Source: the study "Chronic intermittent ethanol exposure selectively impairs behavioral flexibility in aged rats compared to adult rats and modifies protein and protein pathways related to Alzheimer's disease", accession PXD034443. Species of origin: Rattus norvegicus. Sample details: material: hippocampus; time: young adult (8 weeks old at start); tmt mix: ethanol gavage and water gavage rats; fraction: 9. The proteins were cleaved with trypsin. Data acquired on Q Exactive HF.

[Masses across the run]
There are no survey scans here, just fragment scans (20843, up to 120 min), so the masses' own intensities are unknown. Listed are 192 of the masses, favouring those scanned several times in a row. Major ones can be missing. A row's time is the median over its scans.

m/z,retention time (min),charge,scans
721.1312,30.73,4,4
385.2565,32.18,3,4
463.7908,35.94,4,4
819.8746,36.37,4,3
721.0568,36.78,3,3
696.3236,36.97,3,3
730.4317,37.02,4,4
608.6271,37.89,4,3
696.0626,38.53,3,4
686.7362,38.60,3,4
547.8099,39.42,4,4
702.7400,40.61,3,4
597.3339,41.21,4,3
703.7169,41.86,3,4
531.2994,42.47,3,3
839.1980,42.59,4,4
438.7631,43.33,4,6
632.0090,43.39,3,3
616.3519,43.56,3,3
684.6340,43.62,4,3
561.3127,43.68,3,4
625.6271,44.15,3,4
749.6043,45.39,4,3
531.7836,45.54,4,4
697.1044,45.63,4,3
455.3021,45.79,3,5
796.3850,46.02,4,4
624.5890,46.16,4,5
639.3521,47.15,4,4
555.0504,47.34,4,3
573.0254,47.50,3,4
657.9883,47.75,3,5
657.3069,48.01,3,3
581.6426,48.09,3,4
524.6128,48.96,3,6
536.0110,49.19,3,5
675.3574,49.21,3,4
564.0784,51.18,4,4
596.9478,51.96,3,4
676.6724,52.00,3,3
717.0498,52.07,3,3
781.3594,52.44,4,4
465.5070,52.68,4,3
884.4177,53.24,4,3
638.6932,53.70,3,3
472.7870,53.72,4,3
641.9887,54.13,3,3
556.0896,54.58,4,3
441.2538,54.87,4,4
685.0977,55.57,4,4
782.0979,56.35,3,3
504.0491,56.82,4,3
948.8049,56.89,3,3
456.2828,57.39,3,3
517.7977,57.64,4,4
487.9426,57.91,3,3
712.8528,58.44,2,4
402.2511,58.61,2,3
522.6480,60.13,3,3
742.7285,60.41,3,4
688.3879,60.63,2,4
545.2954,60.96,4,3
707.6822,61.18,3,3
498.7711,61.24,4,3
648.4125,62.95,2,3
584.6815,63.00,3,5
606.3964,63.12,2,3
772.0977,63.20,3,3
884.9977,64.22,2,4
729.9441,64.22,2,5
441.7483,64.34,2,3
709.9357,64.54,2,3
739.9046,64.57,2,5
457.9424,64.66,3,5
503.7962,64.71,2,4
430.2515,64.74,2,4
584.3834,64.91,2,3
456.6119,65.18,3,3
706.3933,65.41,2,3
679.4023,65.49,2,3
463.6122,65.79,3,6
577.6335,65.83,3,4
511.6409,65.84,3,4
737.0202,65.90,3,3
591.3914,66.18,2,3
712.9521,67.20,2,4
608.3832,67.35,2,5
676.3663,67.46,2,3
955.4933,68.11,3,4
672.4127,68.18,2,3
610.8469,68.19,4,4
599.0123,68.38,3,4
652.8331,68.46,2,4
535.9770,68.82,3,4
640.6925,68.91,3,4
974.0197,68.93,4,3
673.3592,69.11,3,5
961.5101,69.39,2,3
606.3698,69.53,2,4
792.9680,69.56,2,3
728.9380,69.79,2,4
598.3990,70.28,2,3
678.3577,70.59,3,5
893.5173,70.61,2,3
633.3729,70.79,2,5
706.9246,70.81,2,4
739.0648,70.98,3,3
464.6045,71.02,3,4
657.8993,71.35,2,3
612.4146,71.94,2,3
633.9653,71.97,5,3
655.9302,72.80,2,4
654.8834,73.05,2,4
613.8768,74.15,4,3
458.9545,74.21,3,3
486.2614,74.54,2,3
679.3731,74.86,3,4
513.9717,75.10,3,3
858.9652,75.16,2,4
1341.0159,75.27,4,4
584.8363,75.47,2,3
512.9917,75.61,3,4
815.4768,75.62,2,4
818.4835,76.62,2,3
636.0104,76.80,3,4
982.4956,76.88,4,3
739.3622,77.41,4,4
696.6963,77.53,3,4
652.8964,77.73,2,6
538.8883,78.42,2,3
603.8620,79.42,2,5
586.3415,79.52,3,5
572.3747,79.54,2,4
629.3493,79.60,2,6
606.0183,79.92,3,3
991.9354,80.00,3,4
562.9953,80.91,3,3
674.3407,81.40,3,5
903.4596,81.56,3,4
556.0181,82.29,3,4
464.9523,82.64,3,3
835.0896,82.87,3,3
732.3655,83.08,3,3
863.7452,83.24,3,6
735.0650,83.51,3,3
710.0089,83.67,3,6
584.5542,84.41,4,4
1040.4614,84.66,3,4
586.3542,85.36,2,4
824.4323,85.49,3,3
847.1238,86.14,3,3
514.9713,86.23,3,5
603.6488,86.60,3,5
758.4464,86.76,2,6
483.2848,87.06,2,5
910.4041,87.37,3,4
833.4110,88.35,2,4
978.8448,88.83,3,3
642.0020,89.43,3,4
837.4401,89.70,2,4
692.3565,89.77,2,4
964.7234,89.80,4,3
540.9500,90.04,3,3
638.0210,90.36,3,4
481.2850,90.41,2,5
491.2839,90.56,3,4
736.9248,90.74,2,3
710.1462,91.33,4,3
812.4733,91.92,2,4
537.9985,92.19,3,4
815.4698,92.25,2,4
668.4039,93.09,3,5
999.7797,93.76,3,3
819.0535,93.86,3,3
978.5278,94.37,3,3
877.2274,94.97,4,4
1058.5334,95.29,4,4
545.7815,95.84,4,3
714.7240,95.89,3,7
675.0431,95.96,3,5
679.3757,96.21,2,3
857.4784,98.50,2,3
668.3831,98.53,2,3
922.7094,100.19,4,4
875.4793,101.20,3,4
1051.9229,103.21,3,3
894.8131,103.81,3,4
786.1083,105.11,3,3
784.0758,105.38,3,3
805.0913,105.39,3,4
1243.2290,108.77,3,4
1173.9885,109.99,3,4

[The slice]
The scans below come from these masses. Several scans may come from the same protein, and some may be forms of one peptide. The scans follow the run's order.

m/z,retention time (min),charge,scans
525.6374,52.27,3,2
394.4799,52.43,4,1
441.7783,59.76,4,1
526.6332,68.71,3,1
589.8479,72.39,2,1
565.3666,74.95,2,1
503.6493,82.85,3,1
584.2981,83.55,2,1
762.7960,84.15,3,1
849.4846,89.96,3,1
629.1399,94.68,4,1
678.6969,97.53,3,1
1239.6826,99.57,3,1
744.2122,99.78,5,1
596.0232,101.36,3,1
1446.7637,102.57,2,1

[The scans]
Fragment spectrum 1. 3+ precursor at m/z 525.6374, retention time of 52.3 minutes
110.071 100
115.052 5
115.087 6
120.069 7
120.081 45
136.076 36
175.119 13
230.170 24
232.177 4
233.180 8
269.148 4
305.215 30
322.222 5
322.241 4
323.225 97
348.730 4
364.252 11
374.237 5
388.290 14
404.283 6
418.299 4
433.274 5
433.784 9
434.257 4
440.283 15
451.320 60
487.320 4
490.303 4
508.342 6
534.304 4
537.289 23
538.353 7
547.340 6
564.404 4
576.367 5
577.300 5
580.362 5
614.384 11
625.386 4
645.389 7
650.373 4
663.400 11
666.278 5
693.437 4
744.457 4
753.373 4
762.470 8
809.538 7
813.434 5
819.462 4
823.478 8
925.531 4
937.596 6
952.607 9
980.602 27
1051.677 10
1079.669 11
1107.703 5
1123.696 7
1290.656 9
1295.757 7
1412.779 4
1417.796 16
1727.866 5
Hits: {"[TMTpro]-VTASVYIPAHGR": "99%"}
Source protein: WD repeat-containing protein 7 (Wdr7, Q9ERH3)
Peaks accounted for:
mz,ion
175.119,y(1)
537.289,y(5)
269.148,y(5) 2+
650.373,y(6)
813.434,y(7)
404.283,b(1)
576.367,b(3)
663.400,b(4)
762.470,b(5)
925.531,b(6)
487.320,b(2)-H2O
645.389,b(4)-H2O
744.457,b(5)-H2O
110.071,H immonium
136.076,Y immonium
305.215,whole tag

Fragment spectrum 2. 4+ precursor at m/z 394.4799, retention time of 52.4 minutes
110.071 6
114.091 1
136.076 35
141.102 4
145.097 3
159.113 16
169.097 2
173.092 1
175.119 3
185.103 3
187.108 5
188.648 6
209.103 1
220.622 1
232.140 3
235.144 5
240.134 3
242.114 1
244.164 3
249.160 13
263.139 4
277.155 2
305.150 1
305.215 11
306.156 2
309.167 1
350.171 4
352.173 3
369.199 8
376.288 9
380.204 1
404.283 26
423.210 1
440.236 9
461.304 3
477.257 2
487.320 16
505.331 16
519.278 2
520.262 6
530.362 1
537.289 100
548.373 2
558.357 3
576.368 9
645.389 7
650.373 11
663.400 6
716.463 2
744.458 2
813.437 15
The same neutral mass as scan 1, in a different charge state and at about the same time. Recurring here: scan 1's b(1), b(3), b(4), y(1), y(5), y(6) and y(7).
Hits: {"[TMTpro]-VTASVYIPAHGR": "99%"}
Source protein: WD repeat-containing protein 7 (Wdr7, Q9ERH3)
Peaks accounted for:
mz,ion
175.119,y(1)
232.140,y(2)
369.199,y(3)
185.103,y(3) 2+
440.236,y(4)
220.622,y(4) 2+
537.289,y(5)
650.373,y(6)
813.437,y(7)
404.283,b(1)
505.331,b(2)
576.368,b(3)
663.400,b(4)
352.173,y(3)-NH3
423.210,y(4)-NH3
520.262,y(5)-NH3
487.320,b(2)-H2O
558.357,b(3)-H2O
645.389,b(4)-H2O
744.458,b(5)-H2O
376.288,a(1)
548.373,a(3)
141.102,PA-CO internal
145.097,TA-CO internal
159.113,SV-CO internal
169.097,PA internal
173.092,TA internal
187.108,SV internal
209.103,AH internal
235.144,VY-CO internal
249.160,YI-CO internal
263.139,VY internal
277.155,YI internal
306.156,PAH internal
350.171,SVY internal
110.071,H immonium
136.076,Y immonium
305.215,whole tag

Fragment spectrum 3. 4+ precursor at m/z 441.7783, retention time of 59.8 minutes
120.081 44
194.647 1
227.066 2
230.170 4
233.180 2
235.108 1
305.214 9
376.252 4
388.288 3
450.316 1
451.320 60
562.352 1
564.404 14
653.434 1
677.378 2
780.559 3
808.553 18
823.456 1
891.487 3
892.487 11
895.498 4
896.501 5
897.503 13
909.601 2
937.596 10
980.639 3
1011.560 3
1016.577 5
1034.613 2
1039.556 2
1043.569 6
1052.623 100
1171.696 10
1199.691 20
Hits: {"[TMTpro]-AK[TMTpro]EDFLK[TMTpro] at M+1": "99%"}
Source protein: cAMP-dependent protein kinase catalytic subunit alpha (Prkaca, P27791)
Peaks accounted for:
mz,ion
451.320,y(1)
564.404,y(2)
376.252,b(1)
808.553,b(2)
937.596,b(3)
1052.623,b(4)
1199.691,b(5)
1034.613,b(4)-H2O
780.559,a(2)
909.601,a(3)
1171.696,a(5)
562.352,K[TMTpro]E internal
677.378,K[TMTpro]ED internal
120.081,F immonium
305.214,whole tag

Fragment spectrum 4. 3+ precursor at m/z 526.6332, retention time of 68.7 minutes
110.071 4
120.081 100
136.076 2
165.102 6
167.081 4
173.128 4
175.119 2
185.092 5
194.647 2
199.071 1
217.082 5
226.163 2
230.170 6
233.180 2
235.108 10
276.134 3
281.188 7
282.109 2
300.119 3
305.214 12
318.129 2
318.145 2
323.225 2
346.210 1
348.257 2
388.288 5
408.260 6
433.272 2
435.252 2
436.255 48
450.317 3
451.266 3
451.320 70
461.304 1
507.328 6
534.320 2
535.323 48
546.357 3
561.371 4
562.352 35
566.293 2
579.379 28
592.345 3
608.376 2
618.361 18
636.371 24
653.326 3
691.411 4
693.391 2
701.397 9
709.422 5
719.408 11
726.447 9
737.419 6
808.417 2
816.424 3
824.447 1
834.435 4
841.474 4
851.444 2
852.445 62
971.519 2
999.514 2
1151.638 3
Hits: {"[TMTpro]-MVTTDFQK[TMTpro]": "99%"}
Source protein: Proteasome subunit beta type-3 (Psmb3, P40112)
Peaks accounted for:
mz,ion
451.320,y(1)
226.163,y(1) 2+
579.379,y(2)
726.447,y(3)
841.474,y(4)
436.255,b(1)
535.323,b(2)
636.371,b(3)
737.419,b(4)
852.445,b(5)
999.514,b(6)
561.371,y(2)-H2O
562.352,y(2)-NH3
709.422,y(3)-NH3
824.447,y(4)-NH3
618.361,b(3)-H2O
719.408,b(4)-H2O
834.435,b(5)-H2O
408.260,a(1)
507.328,a(2)
608.376,a(3)
971.519,a(6)
199.071,TD-H2O internal
217.082,TD internal
276.134,FQ internal
300.119,TTD-H2O internal
318.129,TTD internal
120.081,F immonium
305.214,whole tag

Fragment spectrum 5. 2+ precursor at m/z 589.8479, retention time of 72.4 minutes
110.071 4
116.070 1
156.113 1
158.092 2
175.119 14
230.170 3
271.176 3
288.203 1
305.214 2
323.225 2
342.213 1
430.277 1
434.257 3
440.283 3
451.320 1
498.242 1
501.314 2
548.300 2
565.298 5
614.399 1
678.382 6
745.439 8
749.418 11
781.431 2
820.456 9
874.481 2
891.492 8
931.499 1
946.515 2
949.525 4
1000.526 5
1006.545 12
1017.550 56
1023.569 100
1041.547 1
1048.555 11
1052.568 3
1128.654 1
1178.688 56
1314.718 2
Hits: {"[TMTpro]-EMLAAALR": "99%"}
Source protein: Transcription elongation factor A protein 1 (Tcea1, Q4KLL0)
Peaks accounted for:
mz,ion
175.119,y(1)
288.203,y(2)
430.277,y(4)
501.314,y(5)
614.399,y(6)
745.439,y(7)
434.257,b(1)
565.298,b(2)
678.382,b(3)
749.418,b(4)
820.456,b(5)
891.492,b(6)
158.092,y(1)-NH3
271.176,y(2)-NH3
342.213,y(3)-NH3
1178.688,p
305.214,whole tag

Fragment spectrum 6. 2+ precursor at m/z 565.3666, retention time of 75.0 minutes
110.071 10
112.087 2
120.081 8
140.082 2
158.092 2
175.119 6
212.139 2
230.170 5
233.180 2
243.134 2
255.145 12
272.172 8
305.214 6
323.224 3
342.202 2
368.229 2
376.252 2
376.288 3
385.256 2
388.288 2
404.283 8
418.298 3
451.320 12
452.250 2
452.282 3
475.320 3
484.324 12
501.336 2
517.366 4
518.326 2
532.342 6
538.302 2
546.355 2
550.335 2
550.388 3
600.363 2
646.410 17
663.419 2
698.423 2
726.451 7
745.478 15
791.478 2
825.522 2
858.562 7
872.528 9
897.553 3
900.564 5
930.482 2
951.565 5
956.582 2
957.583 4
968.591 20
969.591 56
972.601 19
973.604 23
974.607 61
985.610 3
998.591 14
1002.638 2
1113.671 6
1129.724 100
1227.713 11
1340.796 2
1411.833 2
Hits: {"[TMTpro]-VIEVLPR": "99%"}
Source protein: Selenide, water dikinase 2 (rCG_40148, A0A8I6AUE8)
Peaks accounted for:
mz,ion
175.119,y(1)
272.172,y(2)
385.256,y(3)
484.324,y(4)
726.451,y(6)
404.283,b(1)
517.366,b(2)
646.410,b(3)
745.478,b(4)
858.562,b(5)
158.092,y(1)-NH3
255.145,y(2)-NH3
368.229,y(3)-NH3
376.288,a(1)
1129.724,p
112.087,R-NH3 immonium
305.214,whole tag

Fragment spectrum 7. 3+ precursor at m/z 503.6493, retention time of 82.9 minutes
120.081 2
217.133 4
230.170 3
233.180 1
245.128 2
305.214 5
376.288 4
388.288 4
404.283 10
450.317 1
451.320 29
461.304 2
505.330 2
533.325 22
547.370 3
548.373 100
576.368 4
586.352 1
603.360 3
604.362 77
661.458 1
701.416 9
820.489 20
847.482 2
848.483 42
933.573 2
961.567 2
Hits: {"[TMTpro]-VEAPFIPK[TMTpro]": "99%"}
Source protein: cAMP-dependent protein kinase catalytic subunit alpha (Prkaca, P27791) (or a close relative)
Peaks accounted for:
mz,ion
451.320,y(1)
548.373,y(2)
661.458,y(3)
404.283,b(1)
533.325,b(2)
604.362,b(3)
701.416,b(4)
848.483,b(5)
961.567,b(6)
586.352,b(3)-H2O
376.288,a(1)
505.330,a(2)
576.368,a(3)
820.489,a(5)
933.573,a(6)
217.133,PF-CO internal
245.128,PF internal
120.081,F immonium
305.214,whole tag

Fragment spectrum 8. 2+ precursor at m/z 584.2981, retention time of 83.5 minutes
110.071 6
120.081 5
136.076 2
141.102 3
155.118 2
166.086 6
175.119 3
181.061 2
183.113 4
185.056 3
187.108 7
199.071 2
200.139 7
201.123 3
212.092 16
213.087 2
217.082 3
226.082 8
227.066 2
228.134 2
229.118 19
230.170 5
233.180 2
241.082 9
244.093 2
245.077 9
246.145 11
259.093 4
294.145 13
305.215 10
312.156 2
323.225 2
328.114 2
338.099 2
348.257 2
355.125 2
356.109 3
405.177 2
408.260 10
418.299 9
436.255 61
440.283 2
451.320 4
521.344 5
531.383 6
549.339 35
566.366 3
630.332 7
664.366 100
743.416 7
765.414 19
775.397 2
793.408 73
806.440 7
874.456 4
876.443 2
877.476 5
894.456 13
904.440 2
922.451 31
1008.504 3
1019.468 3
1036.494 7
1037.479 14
Hits: {"[TMTpro]-MLDEENI": "99%"}
Source protein: Tumor necrosis factor alpha-induced protein 8 (Tnfaip8, D4A9G3)
Peaks accounted for:
mz,ion
246.145,y(2)
436.255,b(1)
549.339,b(2)
664.366,b(3)
793.408,b(4)
922.451,b(5)
1036.494,b(6)
228.134,y(2)-H2O
229.118,y(2)-NH3
775.397,b(4)-H2O
904.440,b(5)-H2O
1019.468,b(6)-NH3
408.260,a(1)
521.344,a(2)
765.414,a(4)
894.456,a(5)
1008.504,a(6)
217.082,DE-CO internal
226.082,EN-H2O internal
227.066,DE-H2O internal
241.082,EE-H2O internal
244.093,EN internal
245.077,DE internal
259.093,EE internal
305.215,whole tag

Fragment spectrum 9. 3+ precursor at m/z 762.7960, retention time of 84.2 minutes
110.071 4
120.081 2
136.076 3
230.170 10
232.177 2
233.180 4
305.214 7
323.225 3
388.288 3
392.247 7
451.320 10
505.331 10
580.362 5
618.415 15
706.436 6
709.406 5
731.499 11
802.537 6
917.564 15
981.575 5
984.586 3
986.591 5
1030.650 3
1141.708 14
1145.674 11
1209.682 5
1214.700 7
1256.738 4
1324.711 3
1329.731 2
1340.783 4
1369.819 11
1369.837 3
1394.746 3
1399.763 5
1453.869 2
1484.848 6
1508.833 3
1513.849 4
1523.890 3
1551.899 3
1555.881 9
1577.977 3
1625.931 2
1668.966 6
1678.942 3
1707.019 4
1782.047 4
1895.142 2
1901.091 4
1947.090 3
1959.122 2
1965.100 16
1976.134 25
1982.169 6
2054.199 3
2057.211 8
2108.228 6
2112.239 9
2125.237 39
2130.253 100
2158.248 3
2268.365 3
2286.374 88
Hits: {"[TMTpro]-SLLLADLDK[TMTpro]EEK[TMTpro]": "99%"}
Source protein: Adenomatous polyposis coli protein (Apc, P70478)
Peaks accounted for:
mz,ion
451.320,y(1)
580.362,y(2)
709.406,y(3)
1141.708,y(4)
1256.738,y(5)
1369.819,y(6)
1484.848,y(7)
1555.881,y(8)
1668.966,y(9)
1782.047,y(10)
1895.142,y(11)
392.247,b(1)
505.331,b(2)
618.415,b(3)
731.499,b(4)
802.537,b(5)
917.564,b(6)
1030.650,b(7)
1145.674,b(8)
1577.977,b(9)
1707.019,b(10)
2286.374,p
305.214,whole tag

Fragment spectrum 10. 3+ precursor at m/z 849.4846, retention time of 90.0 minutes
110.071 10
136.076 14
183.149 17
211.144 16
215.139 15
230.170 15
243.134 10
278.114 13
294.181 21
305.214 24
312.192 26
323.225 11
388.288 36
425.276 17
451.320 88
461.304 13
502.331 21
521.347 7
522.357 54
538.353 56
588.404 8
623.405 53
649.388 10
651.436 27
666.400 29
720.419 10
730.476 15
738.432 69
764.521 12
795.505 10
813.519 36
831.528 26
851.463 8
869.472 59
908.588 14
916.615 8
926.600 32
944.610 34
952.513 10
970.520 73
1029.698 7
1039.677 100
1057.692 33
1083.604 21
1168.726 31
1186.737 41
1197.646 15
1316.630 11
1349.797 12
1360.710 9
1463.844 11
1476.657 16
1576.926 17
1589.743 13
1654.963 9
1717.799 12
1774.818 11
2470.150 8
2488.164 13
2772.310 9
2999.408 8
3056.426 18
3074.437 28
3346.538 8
Hits: {"SK[TMTpro]PLTLLEYNLTMDTAK[TMTpro]": "99%"}
Source protein: WD repeat-containing protein 7 (Wdr7, Q9ERH3)
Peaks accounted for:
mz,ion
451.320,y(1)
522.357,y(2)
623.405,y(3)
738.432,y(4)
869.472,y(5)
970.520,y(6)
1083.604,y(7)
1197.646,y(8)
1360.710,y(9)
730.476,b(4)
831.528,b(5)
944.610,b(6)
1057.692,b(7)
1186.737,b(8)
1349.797,b(9)
1463.844,b(10)
1576.926,b(11)
720.419,y(4)-H2O
851.463,y(5)-H2O
952.513,y(6)-H2O
502.331,b(2)-H2O
813.519,b(5)-H2O
926.600,b(6)-H2O
1039.677,b(7)-H2O
1168.726,b(8)-H2O
666.400,b(9)-H2O 2+
916.615,a(6)
1029.698,a(7)
183.149,PL-CO internal
211.144,PL internal
215.139,LT internal
243.134,LE internal
278.114,YN internal
294.181,PLT-H2O internal
312.192,PLT internal
425.276,PLTL internal
136.076,Y immonium
305.214,whole tag

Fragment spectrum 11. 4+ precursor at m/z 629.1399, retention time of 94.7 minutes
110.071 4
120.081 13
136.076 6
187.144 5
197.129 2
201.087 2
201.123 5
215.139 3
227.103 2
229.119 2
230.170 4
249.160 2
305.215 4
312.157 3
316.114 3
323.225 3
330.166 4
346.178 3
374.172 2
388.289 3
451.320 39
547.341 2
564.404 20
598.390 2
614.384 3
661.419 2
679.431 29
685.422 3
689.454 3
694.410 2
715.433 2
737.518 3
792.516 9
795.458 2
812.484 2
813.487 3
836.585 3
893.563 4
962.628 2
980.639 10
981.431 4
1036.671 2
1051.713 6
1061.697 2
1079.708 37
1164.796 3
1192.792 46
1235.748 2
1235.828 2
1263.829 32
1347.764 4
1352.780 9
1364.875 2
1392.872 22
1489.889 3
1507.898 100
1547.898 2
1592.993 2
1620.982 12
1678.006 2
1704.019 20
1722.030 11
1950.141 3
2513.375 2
Hits: {"[TMTpro]-K[TMTpro]VGSVLAEDLTLDLK[TMTpro]": "99%"}
Source protein: Adenomatous polyposis coli protein (Apc, P70478)
Peaks accounted for:
mz,ion
451.320,y(1)
564.404,y(2)
679.431,y(3)
792.516,y(4)
893.563,y(5)
737.518,b(1)
836.585,b(2)
980.639,b(4)
1079.708,b(5)
1192.792,b(6)
1263.829,b(7)
1392.872,b(8)
1507.898,b(9)
1620.982,b(10)
1722.030,b(11)
1950.141,b(13)
661.419,y(3)-H2O
962.628,b(4)-H2O
1061.697,b(5)-H2O
1489.889,b(9)-H2O
1704.019,b(11)-H2O
1051.713,a(5)
1164.796,a(6)
1235.828,a(7)
1364.875,a(8)
1592.993,a(10)
187.144,LT-CO internal
197.129,LT-H2O internal
201.087,AE internal
201.123,DL-CO internal
215.139,LT internal
229.119,DL internal
312.157,DLT-H2O internal
316.114,AED internal
330.166,DLT internal
305.215,whole tag

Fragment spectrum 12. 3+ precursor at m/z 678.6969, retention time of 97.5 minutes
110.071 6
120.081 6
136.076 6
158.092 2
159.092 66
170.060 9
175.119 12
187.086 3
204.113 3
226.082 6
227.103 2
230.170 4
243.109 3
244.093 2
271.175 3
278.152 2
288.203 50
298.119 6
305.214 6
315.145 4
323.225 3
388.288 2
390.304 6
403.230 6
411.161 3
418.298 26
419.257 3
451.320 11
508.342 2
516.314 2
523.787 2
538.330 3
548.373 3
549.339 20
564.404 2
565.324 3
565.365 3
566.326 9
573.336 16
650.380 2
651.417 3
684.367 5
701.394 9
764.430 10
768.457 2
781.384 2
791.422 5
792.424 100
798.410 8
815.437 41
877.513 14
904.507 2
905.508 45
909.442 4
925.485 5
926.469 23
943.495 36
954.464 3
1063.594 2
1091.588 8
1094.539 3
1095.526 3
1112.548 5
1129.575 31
Hits: {"[TMTpro]-IMENIWQNQGLDLR": "99%"}
Source protein: Phosphatidylinositol 4,5-bisphosphate 3-kinase catalytic subunit alpha isoform (Pik3ca, A0A0G2K344)
Peaks accounted for:
mz,ion
175.119,y(1)
288.203,y(2)
403.230,y(3)
516.314,y(4)
573.336,y(5)
701.394,y(6)
815.437,y(7)
943.495,y(8)
1129.575,y(9)
418.298,b(1)
549.339,b(2)
792.424,b(4)
905.508,b(5)
1091.588,b(6)
158.092,y(1)-NH3
271.175,y(2)-NH3
684.367,y(6)-NH3
798.410,y(7)-NH3
925.485,y(8)-H2O
926.469,y(8)-NH3
1112.548,y(9)-NH3
390.304,a(1)
650.380,a(3)
764.430,a(4)
877.513,a(5)
1063.594,a(6)
226.082,EN-H2O internal
243.109,QN internal
244.093,EN internal
315.145,WQ internal
159.092,W immonium
305.214,whole tag

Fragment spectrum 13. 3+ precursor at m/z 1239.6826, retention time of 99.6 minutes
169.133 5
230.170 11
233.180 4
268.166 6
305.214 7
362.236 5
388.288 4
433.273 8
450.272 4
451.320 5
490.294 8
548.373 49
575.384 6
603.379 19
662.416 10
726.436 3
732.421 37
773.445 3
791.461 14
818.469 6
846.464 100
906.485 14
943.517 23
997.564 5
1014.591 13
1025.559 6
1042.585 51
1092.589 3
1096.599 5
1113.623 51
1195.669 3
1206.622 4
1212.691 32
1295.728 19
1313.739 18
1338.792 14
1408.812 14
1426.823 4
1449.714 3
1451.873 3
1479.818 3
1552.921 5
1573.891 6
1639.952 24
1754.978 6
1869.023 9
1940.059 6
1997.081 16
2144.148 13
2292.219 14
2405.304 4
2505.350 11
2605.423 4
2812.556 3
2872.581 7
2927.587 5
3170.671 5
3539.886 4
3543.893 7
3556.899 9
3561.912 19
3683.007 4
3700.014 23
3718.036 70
Hits: {"[TMTpro]-GAGLENPVAVTIFFGANDSTLK[TMTpro]DENPK[TMTpro]": "99%"}
Source protein: Isoamyl acetate-hydrolyzing esterase 1 homolog (Iah1, Q711G3)
Peaks accounted for:
mz,ion
451.320,y(1)
548.373,y(2)
662.416,y(3)
791.461,y(4)
906.485,y(5)
1338.792,y(6)
1451.873,y(7)
726.436,y(7) 2+
1552.921,y(8)
1639.952,y(9)
1754.978,y(10)
1869.023,y(11)
1940.059,y(12)
1997.081,y(13)
2144.148,y(14)
2505.350,y(17)
362.236,b(1)
433.273,b(2)
490.294,b(3)
603.379,b(4)
732.421,b(5)
846.464,b(6)
943.517,b(7)
1042.585,b(8)
1113.623,b(9)
1212.691,b(10)
1313.739,b(11)
1426.823,b(12)
1573.891,b(13)
773.445,y(4)-H2O
1025.559,b(8)-NH3
1096.599,b(9)-NH3
1195.669,b(10)-NH3
1295.728,b(11)-H2O
1408.812,b(12)-H2O
575.384,a(4)
818.469,a(6)
1014.591,a(8)
268.166,PVA internal
305.214,whole tag

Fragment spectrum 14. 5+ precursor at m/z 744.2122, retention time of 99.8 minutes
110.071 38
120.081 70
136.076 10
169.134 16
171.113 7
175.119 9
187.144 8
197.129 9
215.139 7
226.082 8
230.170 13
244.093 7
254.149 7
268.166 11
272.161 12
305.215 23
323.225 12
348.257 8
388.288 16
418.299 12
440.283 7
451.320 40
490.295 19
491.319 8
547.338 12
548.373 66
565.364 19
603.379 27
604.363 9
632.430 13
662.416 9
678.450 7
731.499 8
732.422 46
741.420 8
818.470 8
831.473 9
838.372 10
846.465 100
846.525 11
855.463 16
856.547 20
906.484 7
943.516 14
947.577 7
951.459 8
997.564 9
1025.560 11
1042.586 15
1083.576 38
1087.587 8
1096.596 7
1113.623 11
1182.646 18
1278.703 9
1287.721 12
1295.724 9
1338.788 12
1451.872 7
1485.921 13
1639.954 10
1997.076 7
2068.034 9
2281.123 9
The same neutral mass as scan 13, at another charge and at about the same time. The peaks in common include that scan's y(1), y(2), y(3), y(5), y(6), y(7), y(9) and y(13).
Hits: {"[TMTpro]-GAGLENPVAVTIFFGANDSTLK[TMTpro]DENPK[TMTpro]": "99%"}
Source protein: Isoamyl acetate-hydrolyzing esterase 1 homolog (Iah1, Q711G3)
Peaks accounted for:
mz,ion
451.320,y(1)
548.373,y(2)
662.416,y(3)
906.484,y(5)
1338.788,y(6)
1451.872,y(7)
1639.954,y(9)
1997.076,y(13)
490.295,b(3)
603.379,b(4)
732.422,b(5)
846.465,b(6)
943.516,b(7)
1042.586,b(8)
1113.623,b(9)
1025.560,b(8)-NH3
1096.596,b(9)-NH3
1295.724,b(11)-H2O
818.470,a(6)
169.134,PV-CO internal
171.113,GL internal
187.144,TI-CO internal
197.129,PV internal
215.139,TI internal
226.082,EN-H2O internal
244.093,EN internal
254.149,AVT-H2O internal
268.166,PVA internal
272.161,AVT internal
120.081,F immonium
305.215,whole tag

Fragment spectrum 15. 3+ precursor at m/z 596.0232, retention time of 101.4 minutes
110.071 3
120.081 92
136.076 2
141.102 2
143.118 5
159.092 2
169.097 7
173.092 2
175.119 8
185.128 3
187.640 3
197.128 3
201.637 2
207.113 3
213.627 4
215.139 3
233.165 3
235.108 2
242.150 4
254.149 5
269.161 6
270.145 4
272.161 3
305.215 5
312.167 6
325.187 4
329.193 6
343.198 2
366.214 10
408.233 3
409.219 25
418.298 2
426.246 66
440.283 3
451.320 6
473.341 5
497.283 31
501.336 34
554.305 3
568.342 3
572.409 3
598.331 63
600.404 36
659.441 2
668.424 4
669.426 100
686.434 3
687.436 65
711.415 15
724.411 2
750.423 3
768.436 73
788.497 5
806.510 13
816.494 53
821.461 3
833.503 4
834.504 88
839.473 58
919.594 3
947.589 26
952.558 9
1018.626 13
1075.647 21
Hits: {"[TMTpro]-PVVSFIAGITAPPGR": "99%"}
Source protein: Succinate--CoA ligase [ADP/GDP-forming] subunit alpha, mitochondrial (Suclg1, P13086)
Peaks accounted for:
mz,ion
175.119,y(1)
329.193,y(3)
426.246,y(4)
213.627,y(4) 2+
497.283,y(5)
598.331,y(6)
711.415,y(7)
768.436,y(8)
839.473,y(9)
952.558,y(10)
501.336,b(2)
600.404,b(3)
687.436,b(4)
834.504,b(5)
947.589,b(6)
1018.626,b(7)
1075.647,b(8)
312.167,y(3)-NH3
408.233,y(4)-H2O
409.219,y(4)-NH3
750.423,y(8)-H2O
821.461,y(9)-H2O
669.426,b(4)-H2O
816.494,b(5)-H2O
473.341,a(2)
572.409,a(3)
659.441,a(4)
806.510,a(5)
919.594,a(6)
141.102,AP-CO internal
169.097,AP internal
173.092,TA internal
185.128,IA internal
197.128,IT-H2O internal
207.113,SF-CO internal
215.139,IT internal
235.108,SF internal
242.150,IAG internal
254.149,GIT-H2O internal
270.145,TAP internal
272.161,GIT internal
343.198,AGIT internal
120.081,F immonium
305.215,whole tag

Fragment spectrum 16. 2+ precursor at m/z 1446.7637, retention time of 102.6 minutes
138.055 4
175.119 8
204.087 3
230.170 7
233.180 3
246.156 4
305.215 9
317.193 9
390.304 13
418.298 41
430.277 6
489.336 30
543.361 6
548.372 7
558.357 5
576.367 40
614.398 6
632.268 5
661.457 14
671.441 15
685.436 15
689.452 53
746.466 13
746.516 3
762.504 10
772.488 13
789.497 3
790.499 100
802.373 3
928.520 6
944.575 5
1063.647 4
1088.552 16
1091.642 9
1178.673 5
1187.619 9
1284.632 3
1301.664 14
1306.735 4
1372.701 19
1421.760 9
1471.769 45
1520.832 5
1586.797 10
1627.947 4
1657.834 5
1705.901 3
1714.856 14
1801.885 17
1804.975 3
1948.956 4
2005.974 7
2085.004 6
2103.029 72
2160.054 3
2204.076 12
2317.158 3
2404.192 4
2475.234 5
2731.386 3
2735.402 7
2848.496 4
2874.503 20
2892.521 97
Hits: {"[TMTpro]-LASLTPGFSGADVANVC[Carbamidomethyl]NEAALIAAR": "99%"}
Source protein: AFG3 like matrix AAA peptidase subunit 2 (Afg3l2, F1LN92)
Peaks accounted for:
mz,ion
175.119,y(1)
246.156,y(2)
317.193,y(3)
430.277,y(4)
543.361,y(5)
614.398,y(6)
685.436,y(7)
928.520,y(9)
1088.552,y(10)
1187.619,y(11)
1301.664,y(12)
1372.701,y(13)
1471.769,y(14)
1586.797,y(15)
1657.834,y(16)
1714.856,y(17)
1801.885,y(18)
1948.956,y(19)
2005.974,y(20)
2103.029,y(21)
2204.076,y(22)
2317.158,y(23)
2404.192,y(24)
2475.234,y(25)
418.298,b(1)
489.336,b(2)
576.367,b(3)
689.452,b(4)
790.499,b(5)
944.575,b(7)
1091.642,b(8)
1178.673,b(9)
1306.735,b(11)
1421.760,b(12)
1520.832,b(13)
1705.901,b(15)
1804.975,b(16)
1284.632,y(12)-NH3
2085.004,y(21)-H2O
558.357,b(3)-H2O
671.441,b(4)-H2O
772.488,b(5)-H2O
390.304,a(1)
548.372,a(3)
661.457,a(4)
762.504,a(5)
1063.647,a(8)
2892.521,p
305.215,whole tag

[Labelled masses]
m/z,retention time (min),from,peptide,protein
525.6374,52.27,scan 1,[TMTpro]-VTASVYIPAHGR,Wdr7
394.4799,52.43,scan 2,[TMTpro]-VTASVYIPAHGR,Wdr7
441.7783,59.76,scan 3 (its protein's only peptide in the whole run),[TMTpro]-AK[TMTpro]EDFLK[TMTpro] at M+1,Prkaca (rests on one peptide)
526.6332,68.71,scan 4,[TMTpro]-MVTTDFQK[TMTpro],Psmb3
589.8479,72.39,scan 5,[TMTpro]-EMLAAALR,Tcea1
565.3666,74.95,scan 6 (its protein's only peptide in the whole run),[TMTpro]-VIEVLPR,"Selenide, water dikinase 2 (A0A8I6AUE8) (rests on one peptide)"
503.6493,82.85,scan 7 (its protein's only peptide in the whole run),[TMTpro]-VEAPFIPK[TMTpro],Prkaca (or a close relative) (rests on one peptide)
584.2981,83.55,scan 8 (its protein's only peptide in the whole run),[TMTpro]-MLDEENI,Tnfaip8 (rests on one peptide)
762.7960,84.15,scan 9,[TMTpro]-SLLLADLDK[TMTpro]EEK[TMTpro],Apc
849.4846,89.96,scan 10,SK[TMTpro]PLTLLEYNLTMDTAK[TMTpro],Wdr7
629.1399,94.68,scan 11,[TMTpro]-K[TMTpro]VGSVLAEDLTLDLK[TMTpro],Apc
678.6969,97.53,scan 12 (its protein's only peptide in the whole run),[TMTpro]-IMENIWQNQGLDLR,Pik3ca (rests on one peptide)
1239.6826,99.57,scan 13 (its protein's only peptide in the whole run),[TMTpro]-GAGLENPVAVTIFFGANDSTLK[TMTpro]DENPK[TMTpro],Iah1 (rests on one peptide)
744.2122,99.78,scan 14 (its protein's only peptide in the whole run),[TMTpro]-GAGLENPVAVTIFFGANDSTLK[TMTpro]DENPK[TMTpro],Iah1 (rests on one peptide)
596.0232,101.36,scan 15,[TMTpro]-PVVSFIAGITAPPGR,Suclg1
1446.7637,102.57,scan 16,[TMTpro]-LASLTPGFSGADVANVC[Carbamidomethyl]NEAALIAAR,Afg3l2

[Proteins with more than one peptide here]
- Scans 1, 2 and 10: 2 peptides of WD repeat-containing protein 7 (Wdr7, Q9ERH3). These scans cover residues 409-420 and 785-801 of its 1488 residues.
- Scans 3 and 7: 2 peptides of cAMP-dependent protein kinase catalytic subunit alpha (Prkaca, P27791). These scans cover residues 23-29 and 311-318 of its 351 residues. 1 of the peptides could also come from a close relative.
- Scans 9 and 11: 2 peptides of Adenomatous polyposis coli protein (Apc, P70478). These scans cover residues 140-151 and 2066-2080 of its 2842 residues.